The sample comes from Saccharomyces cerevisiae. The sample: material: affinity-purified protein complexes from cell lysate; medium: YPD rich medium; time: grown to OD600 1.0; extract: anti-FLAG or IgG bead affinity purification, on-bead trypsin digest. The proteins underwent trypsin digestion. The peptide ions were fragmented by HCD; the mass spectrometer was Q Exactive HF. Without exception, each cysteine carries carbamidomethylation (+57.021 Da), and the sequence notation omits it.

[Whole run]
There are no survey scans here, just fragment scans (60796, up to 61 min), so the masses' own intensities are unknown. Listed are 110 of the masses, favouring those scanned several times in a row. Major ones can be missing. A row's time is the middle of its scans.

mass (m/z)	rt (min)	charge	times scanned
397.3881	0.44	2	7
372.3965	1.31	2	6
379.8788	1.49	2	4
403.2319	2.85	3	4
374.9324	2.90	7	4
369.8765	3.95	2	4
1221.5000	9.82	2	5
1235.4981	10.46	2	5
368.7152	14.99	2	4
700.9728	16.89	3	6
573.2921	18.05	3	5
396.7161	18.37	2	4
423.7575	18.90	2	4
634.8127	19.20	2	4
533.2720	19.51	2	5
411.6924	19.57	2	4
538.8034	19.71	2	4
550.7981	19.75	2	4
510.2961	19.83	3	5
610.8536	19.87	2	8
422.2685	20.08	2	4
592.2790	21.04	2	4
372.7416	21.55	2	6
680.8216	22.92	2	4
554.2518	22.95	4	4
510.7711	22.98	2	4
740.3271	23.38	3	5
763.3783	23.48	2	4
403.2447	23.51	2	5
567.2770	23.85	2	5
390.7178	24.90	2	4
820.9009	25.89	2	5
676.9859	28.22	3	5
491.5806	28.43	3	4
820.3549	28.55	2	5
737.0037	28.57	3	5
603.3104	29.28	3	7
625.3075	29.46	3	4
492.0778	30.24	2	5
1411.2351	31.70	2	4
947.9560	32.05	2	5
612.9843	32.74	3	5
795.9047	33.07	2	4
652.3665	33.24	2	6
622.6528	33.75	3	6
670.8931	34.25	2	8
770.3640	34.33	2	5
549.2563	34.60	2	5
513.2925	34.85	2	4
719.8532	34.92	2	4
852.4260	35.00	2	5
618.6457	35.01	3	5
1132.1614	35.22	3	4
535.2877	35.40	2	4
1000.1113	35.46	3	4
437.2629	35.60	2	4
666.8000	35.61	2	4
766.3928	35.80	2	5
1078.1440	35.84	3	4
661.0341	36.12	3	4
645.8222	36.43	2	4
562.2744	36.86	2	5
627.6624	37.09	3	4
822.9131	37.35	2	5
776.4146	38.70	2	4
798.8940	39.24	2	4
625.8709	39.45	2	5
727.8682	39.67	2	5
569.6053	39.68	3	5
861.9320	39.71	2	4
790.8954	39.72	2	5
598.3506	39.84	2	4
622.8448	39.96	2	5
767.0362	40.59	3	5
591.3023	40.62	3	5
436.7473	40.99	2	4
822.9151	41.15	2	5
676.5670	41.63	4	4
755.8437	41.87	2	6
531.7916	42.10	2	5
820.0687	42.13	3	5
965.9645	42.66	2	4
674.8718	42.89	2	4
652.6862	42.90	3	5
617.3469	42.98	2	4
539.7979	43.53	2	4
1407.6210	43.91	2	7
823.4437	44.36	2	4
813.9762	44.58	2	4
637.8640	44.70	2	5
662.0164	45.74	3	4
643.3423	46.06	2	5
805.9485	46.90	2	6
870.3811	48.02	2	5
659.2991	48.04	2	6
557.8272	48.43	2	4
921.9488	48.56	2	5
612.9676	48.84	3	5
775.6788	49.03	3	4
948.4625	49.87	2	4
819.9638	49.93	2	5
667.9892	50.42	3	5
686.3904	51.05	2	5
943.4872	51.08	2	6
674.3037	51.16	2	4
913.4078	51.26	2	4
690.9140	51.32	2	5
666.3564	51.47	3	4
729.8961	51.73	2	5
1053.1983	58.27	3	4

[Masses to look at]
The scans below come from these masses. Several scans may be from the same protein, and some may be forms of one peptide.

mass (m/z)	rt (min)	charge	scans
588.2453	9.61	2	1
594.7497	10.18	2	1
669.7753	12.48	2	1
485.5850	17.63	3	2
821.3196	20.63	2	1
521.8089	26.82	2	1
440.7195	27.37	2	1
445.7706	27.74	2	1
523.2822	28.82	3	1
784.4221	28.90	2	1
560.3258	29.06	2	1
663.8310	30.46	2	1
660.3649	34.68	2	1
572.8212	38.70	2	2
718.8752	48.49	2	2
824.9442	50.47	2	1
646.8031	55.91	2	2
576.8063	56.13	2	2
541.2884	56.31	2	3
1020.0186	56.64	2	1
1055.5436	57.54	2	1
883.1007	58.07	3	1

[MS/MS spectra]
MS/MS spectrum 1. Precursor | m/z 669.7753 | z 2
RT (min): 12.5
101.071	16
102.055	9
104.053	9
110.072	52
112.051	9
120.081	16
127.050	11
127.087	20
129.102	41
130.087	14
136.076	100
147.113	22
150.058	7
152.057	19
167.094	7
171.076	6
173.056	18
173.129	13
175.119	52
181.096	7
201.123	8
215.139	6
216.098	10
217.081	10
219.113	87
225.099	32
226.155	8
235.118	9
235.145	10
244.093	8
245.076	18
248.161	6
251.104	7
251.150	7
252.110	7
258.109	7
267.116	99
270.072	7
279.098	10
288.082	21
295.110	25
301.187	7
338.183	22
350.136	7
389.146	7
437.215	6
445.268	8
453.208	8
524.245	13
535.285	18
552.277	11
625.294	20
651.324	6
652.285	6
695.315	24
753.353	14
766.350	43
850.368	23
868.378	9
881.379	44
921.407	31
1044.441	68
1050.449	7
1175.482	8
Fragment matches: 104.053 = imm. M, 136.076 = imm. Y, 175.119 = y1, 267.116 = a2, 295.110 = b2, 350.136 = YDA internal, 535.285 = y5, 695.315 = y6, 766.350 = y7, 881.379 = y8, 1044.441 = y9, 1175.482 = y10
Proposed peptide: YMYDACSTTAR 99%
Protein: Ketol-acid reductoisomerase, mitochondrial (ILV5, P06168)

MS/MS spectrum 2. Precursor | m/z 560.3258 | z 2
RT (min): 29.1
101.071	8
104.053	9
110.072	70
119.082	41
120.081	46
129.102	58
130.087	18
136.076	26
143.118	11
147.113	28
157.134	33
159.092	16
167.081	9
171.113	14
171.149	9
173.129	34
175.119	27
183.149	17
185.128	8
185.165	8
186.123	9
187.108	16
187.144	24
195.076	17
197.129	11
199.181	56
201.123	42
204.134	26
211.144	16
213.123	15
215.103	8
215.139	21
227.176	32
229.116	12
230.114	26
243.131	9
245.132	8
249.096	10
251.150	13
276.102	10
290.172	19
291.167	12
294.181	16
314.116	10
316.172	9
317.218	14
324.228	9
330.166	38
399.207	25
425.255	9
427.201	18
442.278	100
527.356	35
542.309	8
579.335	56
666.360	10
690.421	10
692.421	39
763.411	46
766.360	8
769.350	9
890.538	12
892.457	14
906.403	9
Fragment matches: 101.071 = imm. Q, 129.102 = y1-H2O, 130.087 = y1-NH3, 136.076 = imm. Y, 147.113 = y1, 186.123 = y2-H2O, 187.108 = y2-NH3, 204.134 = y2, 230.114 = b2, 317.218 = y3, 527.356 = y5, 690.421 = y6, 890.538 = y8
Proposed peptide: TQSLYPLIGK 85%; other 15%
Protein: Ketol-acid reductoisomerase, mitochondrial (ILV5, P06168)

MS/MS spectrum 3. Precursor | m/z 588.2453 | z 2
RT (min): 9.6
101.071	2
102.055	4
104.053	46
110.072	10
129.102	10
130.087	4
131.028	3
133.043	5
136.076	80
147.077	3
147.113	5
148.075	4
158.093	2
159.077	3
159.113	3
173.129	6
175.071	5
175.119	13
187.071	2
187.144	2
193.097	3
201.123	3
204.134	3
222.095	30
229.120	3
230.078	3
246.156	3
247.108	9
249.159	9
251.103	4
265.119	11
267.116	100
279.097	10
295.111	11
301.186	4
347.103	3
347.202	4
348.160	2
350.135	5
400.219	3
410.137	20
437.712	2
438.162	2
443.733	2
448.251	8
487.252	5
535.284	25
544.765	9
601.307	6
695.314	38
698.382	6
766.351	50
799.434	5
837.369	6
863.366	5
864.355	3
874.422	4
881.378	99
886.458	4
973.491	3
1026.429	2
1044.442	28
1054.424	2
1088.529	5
Relative to scan 1, this peptide measures about 163.06 Da lighter. Recurring here: that scan's y1, y5, y6, y7, y8 and y9.
Fragment matches: 104.053 = imm. M, 133.043 = imm. C(cam), 136.076 = imm. Y, 158.093 = y1-NH3, 159.077 = DA-CO internal, 175.119 = y1, 187.071 = DA internal, 246.156 = y2, 251.103 = YD-CO internal, 267.116 = a2, 279.097 = YD internal, 295.111 = b2, 347.103 = DAC internal, 347.202 = y3, 348.160 = y6(2+), 350.135 = YDA internal, 410.137 = b3, 448.251 = y4, 535.284 = y5, 695.314 = y6, 766.351 = y7, 863.366 = y8-H2O, 864.355 = y8-NH3, 881.378 = y8, 1026.429 = y9-H2O, 1044.442 = y9
Proposed peptide: MYDACSTTAR 99%
Protein: Ketol-acid reductoisomerase, mitochondrial (ILV5, P06168)

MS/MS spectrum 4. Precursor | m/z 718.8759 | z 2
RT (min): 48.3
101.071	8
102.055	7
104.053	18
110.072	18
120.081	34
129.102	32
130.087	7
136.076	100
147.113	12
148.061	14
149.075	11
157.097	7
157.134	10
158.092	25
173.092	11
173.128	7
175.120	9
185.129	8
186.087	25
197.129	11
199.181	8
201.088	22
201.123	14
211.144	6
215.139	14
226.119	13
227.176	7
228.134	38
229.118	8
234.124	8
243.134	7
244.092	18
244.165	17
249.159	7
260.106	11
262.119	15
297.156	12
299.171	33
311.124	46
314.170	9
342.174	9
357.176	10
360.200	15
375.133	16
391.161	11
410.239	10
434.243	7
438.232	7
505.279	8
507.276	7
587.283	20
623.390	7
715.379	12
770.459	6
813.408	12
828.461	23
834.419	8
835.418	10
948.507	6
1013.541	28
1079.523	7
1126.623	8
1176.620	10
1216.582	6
Fragment matches: 101.071 = imm. Q, 102.055 = imm. E, 120.081 = imm. F, 136.076 = imm. Y, 148.061 = y1, 158.092 = a2, 186.087 = b2, 299.171 = b3, 311.124 = y2, 357.176 = QDL internal, 391.161 = FQD internal, 410.239 = b4-NH3, 507.276 = b9(2+), 587.283 = PVFQD internal, 623.390 = b6, 770.459 = b7, 1013.541 = b9, 1126.623 = b10
Proposed peptide: NALKPVFQDLYE 99%
Protein: Ketol-acid reductoisomerase, mitochondrial (ILV5, P06168)

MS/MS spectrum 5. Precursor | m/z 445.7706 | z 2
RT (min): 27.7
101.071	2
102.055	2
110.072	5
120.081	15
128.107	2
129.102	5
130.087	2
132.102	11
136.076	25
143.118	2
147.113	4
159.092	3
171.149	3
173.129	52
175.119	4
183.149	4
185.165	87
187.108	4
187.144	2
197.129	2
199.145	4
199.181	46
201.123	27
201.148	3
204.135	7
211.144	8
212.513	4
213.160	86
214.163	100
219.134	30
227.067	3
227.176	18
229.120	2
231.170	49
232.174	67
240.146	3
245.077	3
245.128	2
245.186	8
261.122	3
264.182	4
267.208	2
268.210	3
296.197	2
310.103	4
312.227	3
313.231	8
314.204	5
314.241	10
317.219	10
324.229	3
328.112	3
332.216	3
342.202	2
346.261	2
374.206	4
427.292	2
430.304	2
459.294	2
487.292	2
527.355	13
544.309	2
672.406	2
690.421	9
Compared with scan 2, the neutral mass is about 229.11 Da lighter. The peaks in common include scan 2's y1, y2, y3, y5 and y6.
Fragment matches: 129.102 = y1-H2O, 130.087 = y1-NH3, 136.076 = imm. Y, 147.113 = y1, 173.129 = a2, 187.108 = y2-NH3, 201.123 = b2, 204.135 = y2, 264.182 = y5(2+), 317.219 = y3, 430.304 = y4, 527.355 = y5, 690.421 = y6
Proposed peptide: SLYPLIGK 95%
Protein: Ketol-acid reductoisomerase, mitochondrial (ILV5, P06168)

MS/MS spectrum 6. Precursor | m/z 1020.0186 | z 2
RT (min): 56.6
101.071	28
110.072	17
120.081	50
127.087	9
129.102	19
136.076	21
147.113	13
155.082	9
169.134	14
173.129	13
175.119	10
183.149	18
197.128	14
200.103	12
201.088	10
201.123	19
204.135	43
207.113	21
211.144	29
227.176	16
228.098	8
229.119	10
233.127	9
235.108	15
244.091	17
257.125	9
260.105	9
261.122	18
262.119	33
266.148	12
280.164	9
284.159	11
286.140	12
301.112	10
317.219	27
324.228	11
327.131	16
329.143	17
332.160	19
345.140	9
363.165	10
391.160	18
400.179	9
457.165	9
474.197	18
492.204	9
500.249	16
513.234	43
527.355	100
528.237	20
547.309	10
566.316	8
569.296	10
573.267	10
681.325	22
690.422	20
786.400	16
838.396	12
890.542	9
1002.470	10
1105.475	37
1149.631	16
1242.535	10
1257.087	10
Compared with scan 2, the neutral mass is about 919.39 Da heavier. Shared peaks include scan 2's y1, y2, y3, y5, y6 and y8.
Fragment matches: 101.071 = imm. Q, 120.081 = imm. F, 129.102 = y1-H2O, 136.076 = imm. Y, 147.113 = y1, 204.135 = y2, 262.119 = b2, 317.219 = y3, 324.228 = PLI internal, 327.131 = NET-H2O internal, 345.140 = NET internal, 363.165 = a3, 391.160 = b3, 474.197 = b4-H2O, 527.355 = y5, 573.267 = b5-H2O, 690.422 = y6, 890.542 = y8
Proposed peptide: FNETVEEATQSLYPLIGK 99%
Protein: Ketol-acid reductoisomerase, mitochondrial (ILV5, P06168)

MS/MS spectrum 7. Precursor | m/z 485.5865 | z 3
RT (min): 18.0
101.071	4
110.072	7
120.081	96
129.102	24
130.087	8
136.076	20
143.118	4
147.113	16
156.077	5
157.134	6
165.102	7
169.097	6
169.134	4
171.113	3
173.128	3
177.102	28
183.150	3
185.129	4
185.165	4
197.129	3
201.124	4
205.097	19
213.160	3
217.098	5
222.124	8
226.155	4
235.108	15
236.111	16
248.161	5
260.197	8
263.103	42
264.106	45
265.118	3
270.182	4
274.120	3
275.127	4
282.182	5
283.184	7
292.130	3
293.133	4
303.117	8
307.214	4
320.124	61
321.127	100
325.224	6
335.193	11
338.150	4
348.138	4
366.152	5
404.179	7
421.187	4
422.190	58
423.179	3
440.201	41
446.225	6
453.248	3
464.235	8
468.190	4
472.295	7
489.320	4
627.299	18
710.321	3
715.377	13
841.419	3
Fragment matches: 101.071 = imm. Q, 120.081 = imm. F, 129.102 = y1-H2O, 130.087 = y1-NH3, 136.076 = imm. Y, 147.113 = y1, 226.155 = b2, 248.161 = y2, 307.214 = b3-H2O, 325.224 = b3, 335.193 = y3, 446.225 = y4-H2O, 464.235 = y4, 472.295 = b4, 627.299 = y5, 715.377 = b6
Proposed peptide: KPVFQDLYESTK 90%
Protein: Ketol-acid reductoisomerase, mitochondrial (ILV5, P06168)

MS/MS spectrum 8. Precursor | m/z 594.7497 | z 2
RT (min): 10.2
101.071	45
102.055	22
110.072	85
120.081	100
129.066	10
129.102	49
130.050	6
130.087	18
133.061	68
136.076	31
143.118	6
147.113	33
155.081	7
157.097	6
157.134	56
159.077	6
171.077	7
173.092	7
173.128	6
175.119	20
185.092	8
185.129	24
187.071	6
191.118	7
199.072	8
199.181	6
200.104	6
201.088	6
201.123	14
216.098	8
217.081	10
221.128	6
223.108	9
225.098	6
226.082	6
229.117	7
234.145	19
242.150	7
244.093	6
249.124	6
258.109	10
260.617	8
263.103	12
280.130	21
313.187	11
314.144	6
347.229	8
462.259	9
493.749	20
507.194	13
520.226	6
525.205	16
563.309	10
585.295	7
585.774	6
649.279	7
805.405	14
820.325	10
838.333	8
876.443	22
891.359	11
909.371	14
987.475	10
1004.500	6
Fragment matches: 102.055 = a1, 110.072 = imm. H, 120.081 = imm. F, 133.061 = y1, 216.098 = a2, 226.082 = b2-H2O, 244.093 = b2, 280.130 = y2, 507.194 = b5-H2O, 525.205 = b5, 820.325 = b8-H2O, 838.333 = b8, 891.359 = b9-H2O, 909.371 = b9
Proposed peptide: ENGHSPSEAFN 99%
Protein: Ketol-acid reductoisomerase, mitochondrial (ILV5, P06168)

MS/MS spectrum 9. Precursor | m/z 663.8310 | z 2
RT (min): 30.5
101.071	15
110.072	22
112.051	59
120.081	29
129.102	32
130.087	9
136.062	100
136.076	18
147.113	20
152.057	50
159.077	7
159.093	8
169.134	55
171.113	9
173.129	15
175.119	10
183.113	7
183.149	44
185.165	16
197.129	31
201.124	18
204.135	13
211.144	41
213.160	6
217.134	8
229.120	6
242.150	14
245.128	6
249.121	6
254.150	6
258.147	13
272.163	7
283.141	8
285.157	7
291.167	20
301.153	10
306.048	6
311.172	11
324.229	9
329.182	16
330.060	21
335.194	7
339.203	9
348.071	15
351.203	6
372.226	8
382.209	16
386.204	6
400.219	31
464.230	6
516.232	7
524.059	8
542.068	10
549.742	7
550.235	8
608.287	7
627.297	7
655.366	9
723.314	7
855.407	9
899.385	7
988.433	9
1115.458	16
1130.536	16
Relative to scan 7, the neutral mass is about 128.09 Da lighter. The peaks in common include scan 7's y1, y3, y4 and y5. Moved by the same mass: that scan's b3 to 197.129 (b2 here).
Fragment matches: 101.071 = imm. Q, 120.081 = imm. F, 129.102 = y1-H2O, 130.087 = y1-NH3, 136.076 = imm. Y, 147.113 = y1, 169.134 = a2, 197.129 = b2, 335.194 = y3, 464.230 = y4, 627.297 = y5, 855.407 = y7, 1130.536 = y9
Proposed peptide: PVFQDLYESTK 85%; other 15%
Protein: Ketol-acid reductoisomerase, mitochondrial (ILV5, P06168)

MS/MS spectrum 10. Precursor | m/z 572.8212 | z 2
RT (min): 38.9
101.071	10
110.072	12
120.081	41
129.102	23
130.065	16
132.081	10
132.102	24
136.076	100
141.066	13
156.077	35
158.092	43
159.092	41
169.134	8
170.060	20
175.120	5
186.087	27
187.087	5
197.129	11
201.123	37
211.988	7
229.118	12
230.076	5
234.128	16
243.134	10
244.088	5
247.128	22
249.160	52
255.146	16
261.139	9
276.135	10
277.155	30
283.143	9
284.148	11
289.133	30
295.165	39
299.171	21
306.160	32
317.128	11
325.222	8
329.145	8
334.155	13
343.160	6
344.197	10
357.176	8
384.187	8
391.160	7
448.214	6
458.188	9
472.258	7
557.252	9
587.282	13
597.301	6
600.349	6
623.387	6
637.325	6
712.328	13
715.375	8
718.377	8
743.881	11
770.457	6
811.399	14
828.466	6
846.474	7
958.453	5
Compared with scan 4, the neutral mass is about 292.11 Da lighter. Recurring here: that scan's b2, b3, b6 and b7.
Fragment matches: 101.071 = imm. Q, 120.081 = imm. F, 132.102 = y1, 158.092 = a2, 186.087 = b2, 229.118 = y2-H2O, 247.128 = y2, 299.171 = b3, 325.222 = KPV internal, 344.197 = PVF internal, 357.176 = y3-H2O, 391.160 = FQD internal, 472.258 = PVFQ internal, 587.282 = PVFQD internal, 623.387 = b6, 718.377 = y6, 770.457 = b7, 828.466 = y7-H2O, 846.474 = y7
Proposed peptide: NALKPVFQDL 99%
Protein: Ketol-acid reductoisomerase, mitochondrial (ILV5, P06168)

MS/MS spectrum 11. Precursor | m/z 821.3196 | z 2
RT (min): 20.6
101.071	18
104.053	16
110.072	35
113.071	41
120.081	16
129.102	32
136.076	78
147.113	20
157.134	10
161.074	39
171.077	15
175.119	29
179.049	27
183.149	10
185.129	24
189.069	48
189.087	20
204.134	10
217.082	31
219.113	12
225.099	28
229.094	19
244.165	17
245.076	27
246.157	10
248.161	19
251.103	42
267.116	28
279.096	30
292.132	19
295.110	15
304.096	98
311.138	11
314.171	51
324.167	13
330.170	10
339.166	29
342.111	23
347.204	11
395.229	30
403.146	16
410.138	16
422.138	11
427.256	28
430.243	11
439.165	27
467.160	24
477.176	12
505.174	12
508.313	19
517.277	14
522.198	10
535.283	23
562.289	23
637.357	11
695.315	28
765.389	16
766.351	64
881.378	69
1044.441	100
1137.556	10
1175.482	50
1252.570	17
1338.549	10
Relative to scan 1, the neutral mass is about 303.09 Da heavier. Shared peaks include that scan's y1, y5, y6, y7, y8, y9 and y10.
Fragment matches: 104.053 = imm. M, 136.076 = imm. Y, 161.074 = a2, 171.077 = ST-H2O internal, 175.119 = y1, 189.069 = b2, 189.087 = ST internal, 246.157 = y2, 251.103 = DY-CO internal, 267.116 = YM-CO internal, 279.096 = DY internal, 295.110 = YM internal, 304.096 = b3, 347.204 = y3, 410.138 = MDY internal, 430.243 = y4-H2O, 439.165 = a4, 467.160 = b4, 517.277 = y5-H2O, 535.283 = y5, 695.315 = y6, 766.351 = y7, 881.378 = y8, 1044.441 = y9, 1175.482 = y10, 1338.549 = y11
Proposed peptide: GMDYMYDACSTTAR 99%
Protein: Ketol-acid reductoisomerase, mitochondrial (ILV5, P06168)

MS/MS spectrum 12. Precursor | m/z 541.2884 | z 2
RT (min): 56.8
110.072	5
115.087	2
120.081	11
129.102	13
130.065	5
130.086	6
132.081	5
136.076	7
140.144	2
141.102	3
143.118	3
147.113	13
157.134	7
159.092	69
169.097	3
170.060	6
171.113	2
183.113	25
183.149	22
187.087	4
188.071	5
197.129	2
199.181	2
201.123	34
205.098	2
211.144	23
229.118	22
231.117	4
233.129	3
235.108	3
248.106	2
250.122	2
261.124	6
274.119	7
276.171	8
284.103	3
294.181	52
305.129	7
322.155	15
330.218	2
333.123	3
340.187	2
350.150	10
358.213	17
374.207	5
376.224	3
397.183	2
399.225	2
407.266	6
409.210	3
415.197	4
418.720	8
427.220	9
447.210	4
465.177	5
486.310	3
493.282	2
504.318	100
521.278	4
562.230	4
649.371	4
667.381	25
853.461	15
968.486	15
Fragment matches: 120.081 = imm. F, 129.102 = y1-H2O, 130.086 = y1-NH3, 136.076 = imm. Y, 147.113 = y1, 159.092 = imm. W, 183.149 = PI-CO internal, 201.123 = a2, 211.144 = PI internal, 229.118 = b2, 233.129 = YP-CO internal, 261.124 = YP internal, 276.171 = y2-H2O, 294.181 = y2, 322.155 = WY-CO internal, 350.150 = WY internal, 358.213 = PIF internal, 374.207 = YPI internal, 397.183 = b3-H2O, 407.266 = y3, 415.197 = b3, 418.720 = y6-NH3(2+), 465.177 = DWY internal, 486.310 = y4-H2O, 504.318 = y4, 521.278 = YPIF internal, 562.230 = DWYP internal, 667.381 = y5, 853.461 = y6, 968.486 = y7
Proposed peptide: LDWYPIFK 99%
Protein: Ketol-acid reductoisomerase, mitochondrial (ILV5, P06168)

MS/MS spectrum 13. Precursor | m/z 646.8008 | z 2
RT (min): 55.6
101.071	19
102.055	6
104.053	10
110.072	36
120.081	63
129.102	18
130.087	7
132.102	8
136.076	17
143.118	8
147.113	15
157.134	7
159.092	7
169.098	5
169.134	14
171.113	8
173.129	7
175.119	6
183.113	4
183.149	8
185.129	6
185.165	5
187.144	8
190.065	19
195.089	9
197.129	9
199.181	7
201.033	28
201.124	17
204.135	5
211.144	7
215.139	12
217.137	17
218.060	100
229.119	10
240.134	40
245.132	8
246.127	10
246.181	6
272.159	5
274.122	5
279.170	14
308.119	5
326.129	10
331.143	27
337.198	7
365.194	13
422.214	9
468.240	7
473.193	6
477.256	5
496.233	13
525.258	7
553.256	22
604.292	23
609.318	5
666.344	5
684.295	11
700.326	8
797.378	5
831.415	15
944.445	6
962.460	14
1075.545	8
Fragment matches: 104.053 = imm. M, 110.072 = imm. H, 120.081 = imm. F, 132.102 = y1, 190.065 = a2, 218.060 = b2, 279.170 = y2, 326.129 = HGM internal, 331.143 = b3, 365.194 = GGIH internal, 473.193 = HGMF internal, 604.292 = y5, 831.415 = y8, 962.460 = y9, 1075.545 = y10
Proposed peptide: GCLMGGIHGMFL 99%
Protein: Ketol-acid reductoisomerase, mitochondrial (ILV5, P06168)

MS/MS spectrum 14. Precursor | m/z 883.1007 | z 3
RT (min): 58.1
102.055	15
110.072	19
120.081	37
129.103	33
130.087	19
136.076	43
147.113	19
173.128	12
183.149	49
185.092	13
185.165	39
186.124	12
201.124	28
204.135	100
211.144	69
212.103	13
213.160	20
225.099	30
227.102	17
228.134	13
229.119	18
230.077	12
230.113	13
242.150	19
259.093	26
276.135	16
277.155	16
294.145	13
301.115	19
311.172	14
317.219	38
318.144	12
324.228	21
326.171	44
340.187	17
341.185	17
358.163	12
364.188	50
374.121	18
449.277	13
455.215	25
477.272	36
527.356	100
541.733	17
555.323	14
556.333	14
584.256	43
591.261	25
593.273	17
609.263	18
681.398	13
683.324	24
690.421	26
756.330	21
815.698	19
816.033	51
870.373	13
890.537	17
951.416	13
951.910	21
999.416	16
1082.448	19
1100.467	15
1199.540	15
Relative to scan 6, this peptide measures about 608.26 Da heavier. Shared peaks include scan 6's y1, y2, y3, y5, y6 and y8. Moved by the same mass: scan 6's b2 to 870.373 (b8 here), b3 to 999.416 (b9 here).
Fragment matches: 102.055 = imm. E, 110.072 = imm. H, 120.081 = imm. F, 129.103 = y1-H2O, 130.087 = y1-NH3, 136.076 = imm. Y, 147.113 = y1, 186.124 = y2-H2O, 204.135 = y2, 225.099 = b2, 317.219 = y3, 324.228 = PLI internal, 358.163 = VEE internal, 364.188 = SLY internal, 527.356 = y5, 541.733 = b10-H2O(2+), 609.263 = b6, 690.421 = y6, 756.330 = b7, 870.373 = b8, 890.537 = y8, 999.416 = b9, 1082.448 = b10-H2O, 1100.467 = b10, 1199.540 = b11
Proposed peptide: HSPSEAFNETVEEATQSLYPLIGK 99%
Protein: Ketol-acid reductoisomerase, mitochondrial (ILV5, P06168)

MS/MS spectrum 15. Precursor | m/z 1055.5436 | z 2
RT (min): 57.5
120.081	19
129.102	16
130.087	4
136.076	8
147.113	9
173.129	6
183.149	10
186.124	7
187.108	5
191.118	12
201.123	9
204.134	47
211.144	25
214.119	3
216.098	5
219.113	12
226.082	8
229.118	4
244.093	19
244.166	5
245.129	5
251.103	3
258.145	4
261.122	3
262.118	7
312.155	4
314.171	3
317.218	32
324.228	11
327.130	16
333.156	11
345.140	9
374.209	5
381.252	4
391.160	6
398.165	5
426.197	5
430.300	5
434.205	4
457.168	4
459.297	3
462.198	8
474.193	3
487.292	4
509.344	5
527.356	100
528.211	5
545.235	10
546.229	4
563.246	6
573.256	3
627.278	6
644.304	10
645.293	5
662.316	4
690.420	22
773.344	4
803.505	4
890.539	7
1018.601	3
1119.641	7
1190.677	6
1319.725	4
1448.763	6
Compared with scan 6, the neutral mass is about 71.05 Da heavier. Recurring here: that scan's y1, y2, y3, y5, y6 and y8. Moved by the same mass: scan 6's b3 to 462.198 (b4 here).
Fragment matches: 120.081 = imm. F, 129.102 = y1-H2O, 130.087 = y1-NH3, 136.076 = imm. Y, 147.113 = y1, 173.129 = TV-CO internal, 183.149 = PL-CO internal, 186.124 = y2-H2O, 187.108 = y2-NH3, 191.118 = a2, 201.123 = TV internal, 204.134 = y2, 211.144 = PL internal, 216.098 = QS internal, 219.113 = b2, 226.082 = NE-H2O internal, 229.118 = VE internal, 244.093 = NE internal, 261.122 = YP internal, 262.118 = FN internal, 317.218 = y3, 324.228 = PLI internal, 327.130 = NET-H2O internal, 333.156 = b3, 345.140 = NET internal, 374.209 = LYP internal, 381.252 = PLIG internal, 391.160 = FNE internal, 430.300 = y4, 434.205 = a4, 462.198 = b4, 487.292 = LYPL internal, 527.356 = y5, 545.235 = b5-H2O, 563.246 = b5, 644.304 = b6-H2O, 645.293 = b6-NH3, 662.316 = b6, 690.420 = y6, 773.344 = b7-H2O, 803.505 = y7, 890.539 = y8, 1018.601 = y9, 1119.641 = y10, 1190.677 = y11, 1319.725 = y12, 1448.763 = y13
Proposed peptide: AFNETVEEATQSLYPLIGK 99%
Protein: Ketol-acid reductoisomerase, mitochondrial (ILV5, P06168)

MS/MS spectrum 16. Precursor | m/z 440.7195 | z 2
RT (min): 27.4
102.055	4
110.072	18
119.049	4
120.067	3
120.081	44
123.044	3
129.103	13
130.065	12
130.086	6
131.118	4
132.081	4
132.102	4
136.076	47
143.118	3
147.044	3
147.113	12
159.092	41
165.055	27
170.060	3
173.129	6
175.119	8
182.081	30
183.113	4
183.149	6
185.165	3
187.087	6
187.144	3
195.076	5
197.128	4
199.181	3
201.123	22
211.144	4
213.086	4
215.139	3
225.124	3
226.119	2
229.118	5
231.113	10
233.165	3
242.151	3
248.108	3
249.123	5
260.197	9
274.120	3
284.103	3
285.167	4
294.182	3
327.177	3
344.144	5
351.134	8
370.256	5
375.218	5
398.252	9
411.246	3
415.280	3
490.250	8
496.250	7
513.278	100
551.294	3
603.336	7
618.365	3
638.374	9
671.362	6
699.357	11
Fragment matches: 136.076 = imm. Y, 159.092 = imm. W, 182.081 = y1, 201.123 = LD-CO internal, 229.118 = LD internal, 242.151 = GAL internal, 285.167 = b3, 370.256 = a4, 398.252 = b4, 496.250 = b5-NH3, 513.278 = b5, 671.362 = a6, 699.357 = b6
Proposed peptide: RGALDWY 85%; other 15%
Protein: Ketol-acid reductoisomerase, mitochondrial (ILV5, P06168)

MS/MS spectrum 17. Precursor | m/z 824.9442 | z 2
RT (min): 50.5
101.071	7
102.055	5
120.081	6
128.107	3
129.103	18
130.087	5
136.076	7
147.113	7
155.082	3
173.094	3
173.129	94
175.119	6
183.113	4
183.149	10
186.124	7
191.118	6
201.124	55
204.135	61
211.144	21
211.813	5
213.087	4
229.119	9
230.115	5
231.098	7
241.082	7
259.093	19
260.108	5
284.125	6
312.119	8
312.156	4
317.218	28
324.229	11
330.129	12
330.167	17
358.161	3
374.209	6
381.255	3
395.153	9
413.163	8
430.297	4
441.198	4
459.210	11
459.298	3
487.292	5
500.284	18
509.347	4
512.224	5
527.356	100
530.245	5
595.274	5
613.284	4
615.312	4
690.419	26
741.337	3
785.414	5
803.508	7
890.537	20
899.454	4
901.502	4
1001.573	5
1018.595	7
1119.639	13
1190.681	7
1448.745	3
Relative to scan 6, the neutral mass is about 390.15 Da lighter. The peaks in common include that scan's y1, y2, y3, y5, y6 and y8.
Fragment matches: 101.071 = imm. Q, 102.055 = imm. E, 129.103 = y1-H2O, 130.087 = y1-NH3, 136.076 = imm. Y, 147.113 = y1, 155.082 = AT-H2O internal, 173.094 = AT internal, 173.129 = a2, 183.113 = b2-H2O, 183.149 = PL-CO internal, 186.124 = y2-H2O, 201.124 = b2, 204.135 = y2, 211.144 = PL internal, 229.119 = VE internal, 230.115 = TQ internal, 231.098 = EE-CO internal, 241.082 = EE-H2O internal, 259.093 = EE internal, 312.119 = EEA-H2O internal, 312.156 = b3-H2O, 317.218 = y3, 324.229 = PLI internal, 330.129 = EEA internal, 330.167 = b3, 358.161 = VEE internal, 374.209 = LYP internal, 430.297 = y4, 441.198 = b4-H2O, 459.210 = b4, 487.292 = LYPL internal, 527.356 = y5, 530.245 = b5, 613.284 = b6-H2O, 690.419 = y6, 741.337 = b7-H2O, 803.508 = y7, 890.537 = y8, 1001.573 = y9-NH3, 1018.595 = y9, 1119.639 = y10, 1190.681 = y11
Proposed peptide: TVEEATQSLYPLIGK 99%
Protein: Ketol-acid reductoisomerase, mitochondrial (ILV5, P06168)

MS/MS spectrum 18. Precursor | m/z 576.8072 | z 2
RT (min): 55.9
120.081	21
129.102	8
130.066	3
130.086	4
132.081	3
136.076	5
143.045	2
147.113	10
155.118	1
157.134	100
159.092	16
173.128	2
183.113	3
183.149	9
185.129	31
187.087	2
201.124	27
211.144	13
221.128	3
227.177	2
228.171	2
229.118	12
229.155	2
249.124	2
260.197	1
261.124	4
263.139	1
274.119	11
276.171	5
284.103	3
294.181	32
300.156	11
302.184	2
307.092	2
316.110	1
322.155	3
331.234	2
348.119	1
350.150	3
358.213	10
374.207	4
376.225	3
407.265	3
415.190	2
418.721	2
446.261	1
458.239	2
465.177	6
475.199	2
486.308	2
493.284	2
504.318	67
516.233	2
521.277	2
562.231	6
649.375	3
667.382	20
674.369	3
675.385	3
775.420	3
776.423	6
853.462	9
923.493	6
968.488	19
Against scan 12, the neutral mass is about 71.04 Da heavier. The peaks in common include that scan's y1, y2, y3, y4, y5, y6 and y7. Shifted by that mass: that scan's b2 to 300.156 (b3 here).
Fragment matches: 120.081 = imm. F, 129.102 = y1-H2O, 130.086 = y1-NH3, 136.076 = imm. Y, 147.113 = y1, 157.134 = a2, 159.092 = imm. W, 183.149 = PI-CO internal, 185.129 = b2, 201.124 = LD-CO internal, 211.144 = PI internal, 229.118 = LD internal, 261.124 = YP internal, 276.171 = y2-H2O, 294.181 = y2, 300.156 = b3, 322.155 = WY-CO internal, 350.150 = WY internal, 358.213 = PIF internal, 374.207 = YPI internal, 407.265 = y3, 418.721 = y6-NH3(2+), 465.177 = DWY internal, 486.308 = y4-H2O, 504.318 = y4, 521.277 = YPIF internal, 562.231 = DWYP internal, 667.382 = y5, 853.462 = y6, 968.488 = y7
Proposed peptide: ALDWYPIFK 99%
Protein: Ketol-acid reductoisomerase, mitochondrial (ILV5, P06168)

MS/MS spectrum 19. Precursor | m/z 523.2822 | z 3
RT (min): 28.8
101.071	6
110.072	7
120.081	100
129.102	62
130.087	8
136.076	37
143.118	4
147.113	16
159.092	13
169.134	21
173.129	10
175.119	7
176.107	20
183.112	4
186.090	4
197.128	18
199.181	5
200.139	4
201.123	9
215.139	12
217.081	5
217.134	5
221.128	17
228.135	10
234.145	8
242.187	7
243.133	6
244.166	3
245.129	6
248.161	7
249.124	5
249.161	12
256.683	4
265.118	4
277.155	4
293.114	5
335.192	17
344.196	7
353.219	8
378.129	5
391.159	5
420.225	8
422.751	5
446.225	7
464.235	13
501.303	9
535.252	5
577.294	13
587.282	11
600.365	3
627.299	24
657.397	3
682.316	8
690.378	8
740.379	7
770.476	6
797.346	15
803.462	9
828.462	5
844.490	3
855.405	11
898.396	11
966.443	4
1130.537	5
Relative to scan 7, the neutral mass is about 113.09 Da heavier. Shared peaks include that scan's y1, y2, y3, y4 and y5. Moved by the same mass: that scan's b6 to 828.462 (b7 here).
Fragment matches: 101.071 = imm. Q, 120.081 = imm. F, 129.102 = y1-H2O, 130.087 = y1-NH3, 136.076 = imm. Y, 147.113 = y1, 159.092 = y3-H2O(2+), 242.187 = b2, 248.161 = y2, 335.192 = y3, 344.196 = PVF internal, 391.159 = FQD internal, 446.225 = y4-H2O, 464.235 = y4, 587.282 = PVFQD internal, 627.299 = y5, 740.379 = y6, 828.462 = b7, 855.405 = y7, 966.443 = y8-NH3, 1130.537 = y9
Proposed peptide: LKPVFQDLYESTK 99%
Protein: Ketol-acid reductoisomerase, mitochondrial (ILV5, P06168)

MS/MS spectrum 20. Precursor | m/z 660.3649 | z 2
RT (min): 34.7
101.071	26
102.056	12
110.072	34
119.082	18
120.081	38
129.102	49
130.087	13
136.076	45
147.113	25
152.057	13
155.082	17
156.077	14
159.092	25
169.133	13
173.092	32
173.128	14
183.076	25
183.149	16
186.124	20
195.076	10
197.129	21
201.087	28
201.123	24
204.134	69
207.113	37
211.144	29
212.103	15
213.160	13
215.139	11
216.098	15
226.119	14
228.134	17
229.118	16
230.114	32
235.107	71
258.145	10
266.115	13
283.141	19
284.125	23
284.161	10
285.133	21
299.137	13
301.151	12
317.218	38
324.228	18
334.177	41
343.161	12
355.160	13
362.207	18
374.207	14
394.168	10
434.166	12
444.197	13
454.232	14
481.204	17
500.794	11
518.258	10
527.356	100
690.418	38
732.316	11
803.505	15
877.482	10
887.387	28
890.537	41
Against scan 2, the neutral mass is about 200.08 Da heavier. Recurring here: that scan's y1, y2, y3, y5, y6 and y8.
Fragment matches: 101.071 = imm. Q, 102.056 = a1, 129.102 = y1-H2O, 130.087 = y1-NH3, 136.076 = imm. Y, 147.113 = y1, 173.092 = a2, 183.076 = b2-H2O, 186.124 = y2-H2O, 201.087 = b2, 204.134 = y2, 283.141 = ATQ-H2O internal, 284.125 = b3-H2O, 301.151 = ATQ internal, 317.218 = y3, 324.228 = PLI internal, 374.207 = LYP internal, 500.794 = y9-H2O(2+), 527.356 = y5, 690.418 = y6, 803.505 = y7, 890.537 = y8
Proposed peptide: EATQSLYPLIGK 99%
Protein: Ketol-acid reductoisomerase, mitochondrial (ILV5, P06168)

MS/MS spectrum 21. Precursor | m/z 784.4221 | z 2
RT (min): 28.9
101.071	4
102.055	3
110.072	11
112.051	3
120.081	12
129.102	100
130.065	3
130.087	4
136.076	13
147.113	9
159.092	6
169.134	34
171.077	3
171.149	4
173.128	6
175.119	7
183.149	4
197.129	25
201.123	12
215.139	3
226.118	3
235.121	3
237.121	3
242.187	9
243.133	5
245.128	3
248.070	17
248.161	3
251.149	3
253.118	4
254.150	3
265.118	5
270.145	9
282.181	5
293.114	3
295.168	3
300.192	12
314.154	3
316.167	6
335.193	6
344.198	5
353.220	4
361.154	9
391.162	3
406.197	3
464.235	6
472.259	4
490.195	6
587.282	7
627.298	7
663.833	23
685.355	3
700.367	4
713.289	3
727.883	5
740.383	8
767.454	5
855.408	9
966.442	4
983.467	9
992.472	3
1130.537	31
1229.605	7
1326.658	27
Same neutral mass as scan 19, in a different charge state and at about the same time. The peaks in common include that scan's y1, y2, y3, y4, y5, y6, y7 and y9.
Fragment matches: 101.071 = imm. Q, 102.055 = imm. E, 120.081 = imm. F, 129.102 = y1-H2O, 130.087 = y1-NH3, 136.076 = imm. Y, 147.113 = y1, 242.187 = b2, 248.161 = y2, 335.193 = y3, 344.198 = PVF internal, 391.162 = FQD internal, 406.197 = LYE internal, 464.235 = y4, 472.259 = PVFQ internal, 587.282 = PVFQD internal, 627.298 = y5, 663.833 = y11(2+), 700.367 = PVFQDL internal, 727.883 = y12(2+), 740.383 = y6, 855.408 = y7, 966.442 = y8-NH3, 983.467 = y8, 1130.537 = y9, 1229.605 = y10, 1326.658 = y11
Proposed peptide: LKPVFQDLYESTK 99%
Protein: Ketol-acid reductoisomerase, mitochondrial (ILV5, P06168)

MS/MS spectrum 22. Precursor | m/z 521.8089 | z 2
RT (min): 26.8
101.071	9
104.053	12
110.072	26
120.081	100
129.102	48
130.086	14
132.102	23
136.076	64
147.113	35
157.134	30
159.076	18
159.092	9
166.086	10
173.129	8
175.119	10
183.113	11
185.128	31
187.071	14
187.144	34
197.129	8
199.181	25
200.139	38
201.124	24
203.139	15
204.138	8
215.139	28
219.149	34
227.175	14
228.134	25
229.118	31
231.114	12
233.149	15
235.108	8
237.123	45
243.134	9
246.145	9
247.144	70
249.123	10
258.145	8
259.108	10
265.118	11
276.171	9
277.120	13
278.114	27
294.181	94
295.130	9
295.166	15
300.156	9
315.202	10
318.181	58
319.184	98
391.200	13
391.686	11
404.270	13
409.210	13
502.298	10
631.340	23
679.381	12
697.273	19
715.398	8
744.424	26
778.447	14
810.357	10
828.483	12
Fragment matches: 129.102 = y1-H2O, 130.086 = y1-NH3, 147.113 = y1, 187.144 = a2, 197.129 = b2-H2O, 200.139 = y2-H2O, 201.124 = y2-NH3, 215.139 = b2, 315.202 = y3, 715.398 = y7, 828.483 = y8
Proposed peptide: TLLEAISPAK 90%
Protein: Protein STB1 (STB1, P42845)

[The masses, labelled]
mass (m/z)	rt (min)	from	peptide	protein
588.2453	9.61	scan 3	MYDACSTTAR	ILV5
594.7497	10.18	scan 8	ENGHSPSEAFN	ILV5
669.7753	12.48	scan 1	YMYDACSTTAR	ILV5
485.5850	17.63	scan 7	KPVFQDLYESTK	ILV5
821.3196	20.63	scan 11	GMDYMYDACSTTAR	ILV5
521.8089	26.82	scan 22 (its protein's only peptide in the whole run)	TLLEAISPAK	STB1 (rests on one peptide)
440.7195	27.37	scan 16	RGALDWY	ILV5
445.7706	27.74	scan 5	SLYPLIGK	ILV5
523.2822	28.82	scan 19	LKPVFQDLYESTK	ILV5
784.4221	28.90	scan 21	LKPVFQDLYESTK	ILV5
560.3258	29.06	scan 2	TQSLYPLIGK	ILV5
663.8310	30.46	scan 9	PVFQDLYESTK	ILV5
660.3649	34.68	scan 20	EATQSLYPLIGK	ILV5
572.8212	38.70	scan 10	NALKPVFQDL	ILV5
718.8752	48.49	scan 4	NALKPVFQDLYE	ILV5
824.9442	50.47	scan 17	TVEEATQSLYPLIGK	ILV5
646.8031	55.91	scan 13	GCLMGGIHGMFL	ILV5
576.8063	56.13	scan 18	ALDWYPIFK	ILV5
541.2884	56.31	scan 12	LDWYPIFK	ILV5
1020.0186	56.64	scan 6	FNETVEEATQSLYPLIGK	ILV5
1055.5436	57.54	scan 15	AFNETVEEATQSLYPLIGK	ILV5
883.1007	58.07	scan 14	HSPSEAFNETVEEATQSLYPLIGK	ILV5

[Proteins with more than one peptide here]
- Scans 1, 2, 3, 4, 5, 6, 7, 8, 9, 10, 11, 12, 13, 14, 15, 16, 17, 18, 19, 20 and 21: 20 peptides of Ketol-acid reductoisomerase, mitochondrial (ILV5, P06168). These scans cover residues 261-272, 280-306 and 308-347 of its 395 residues.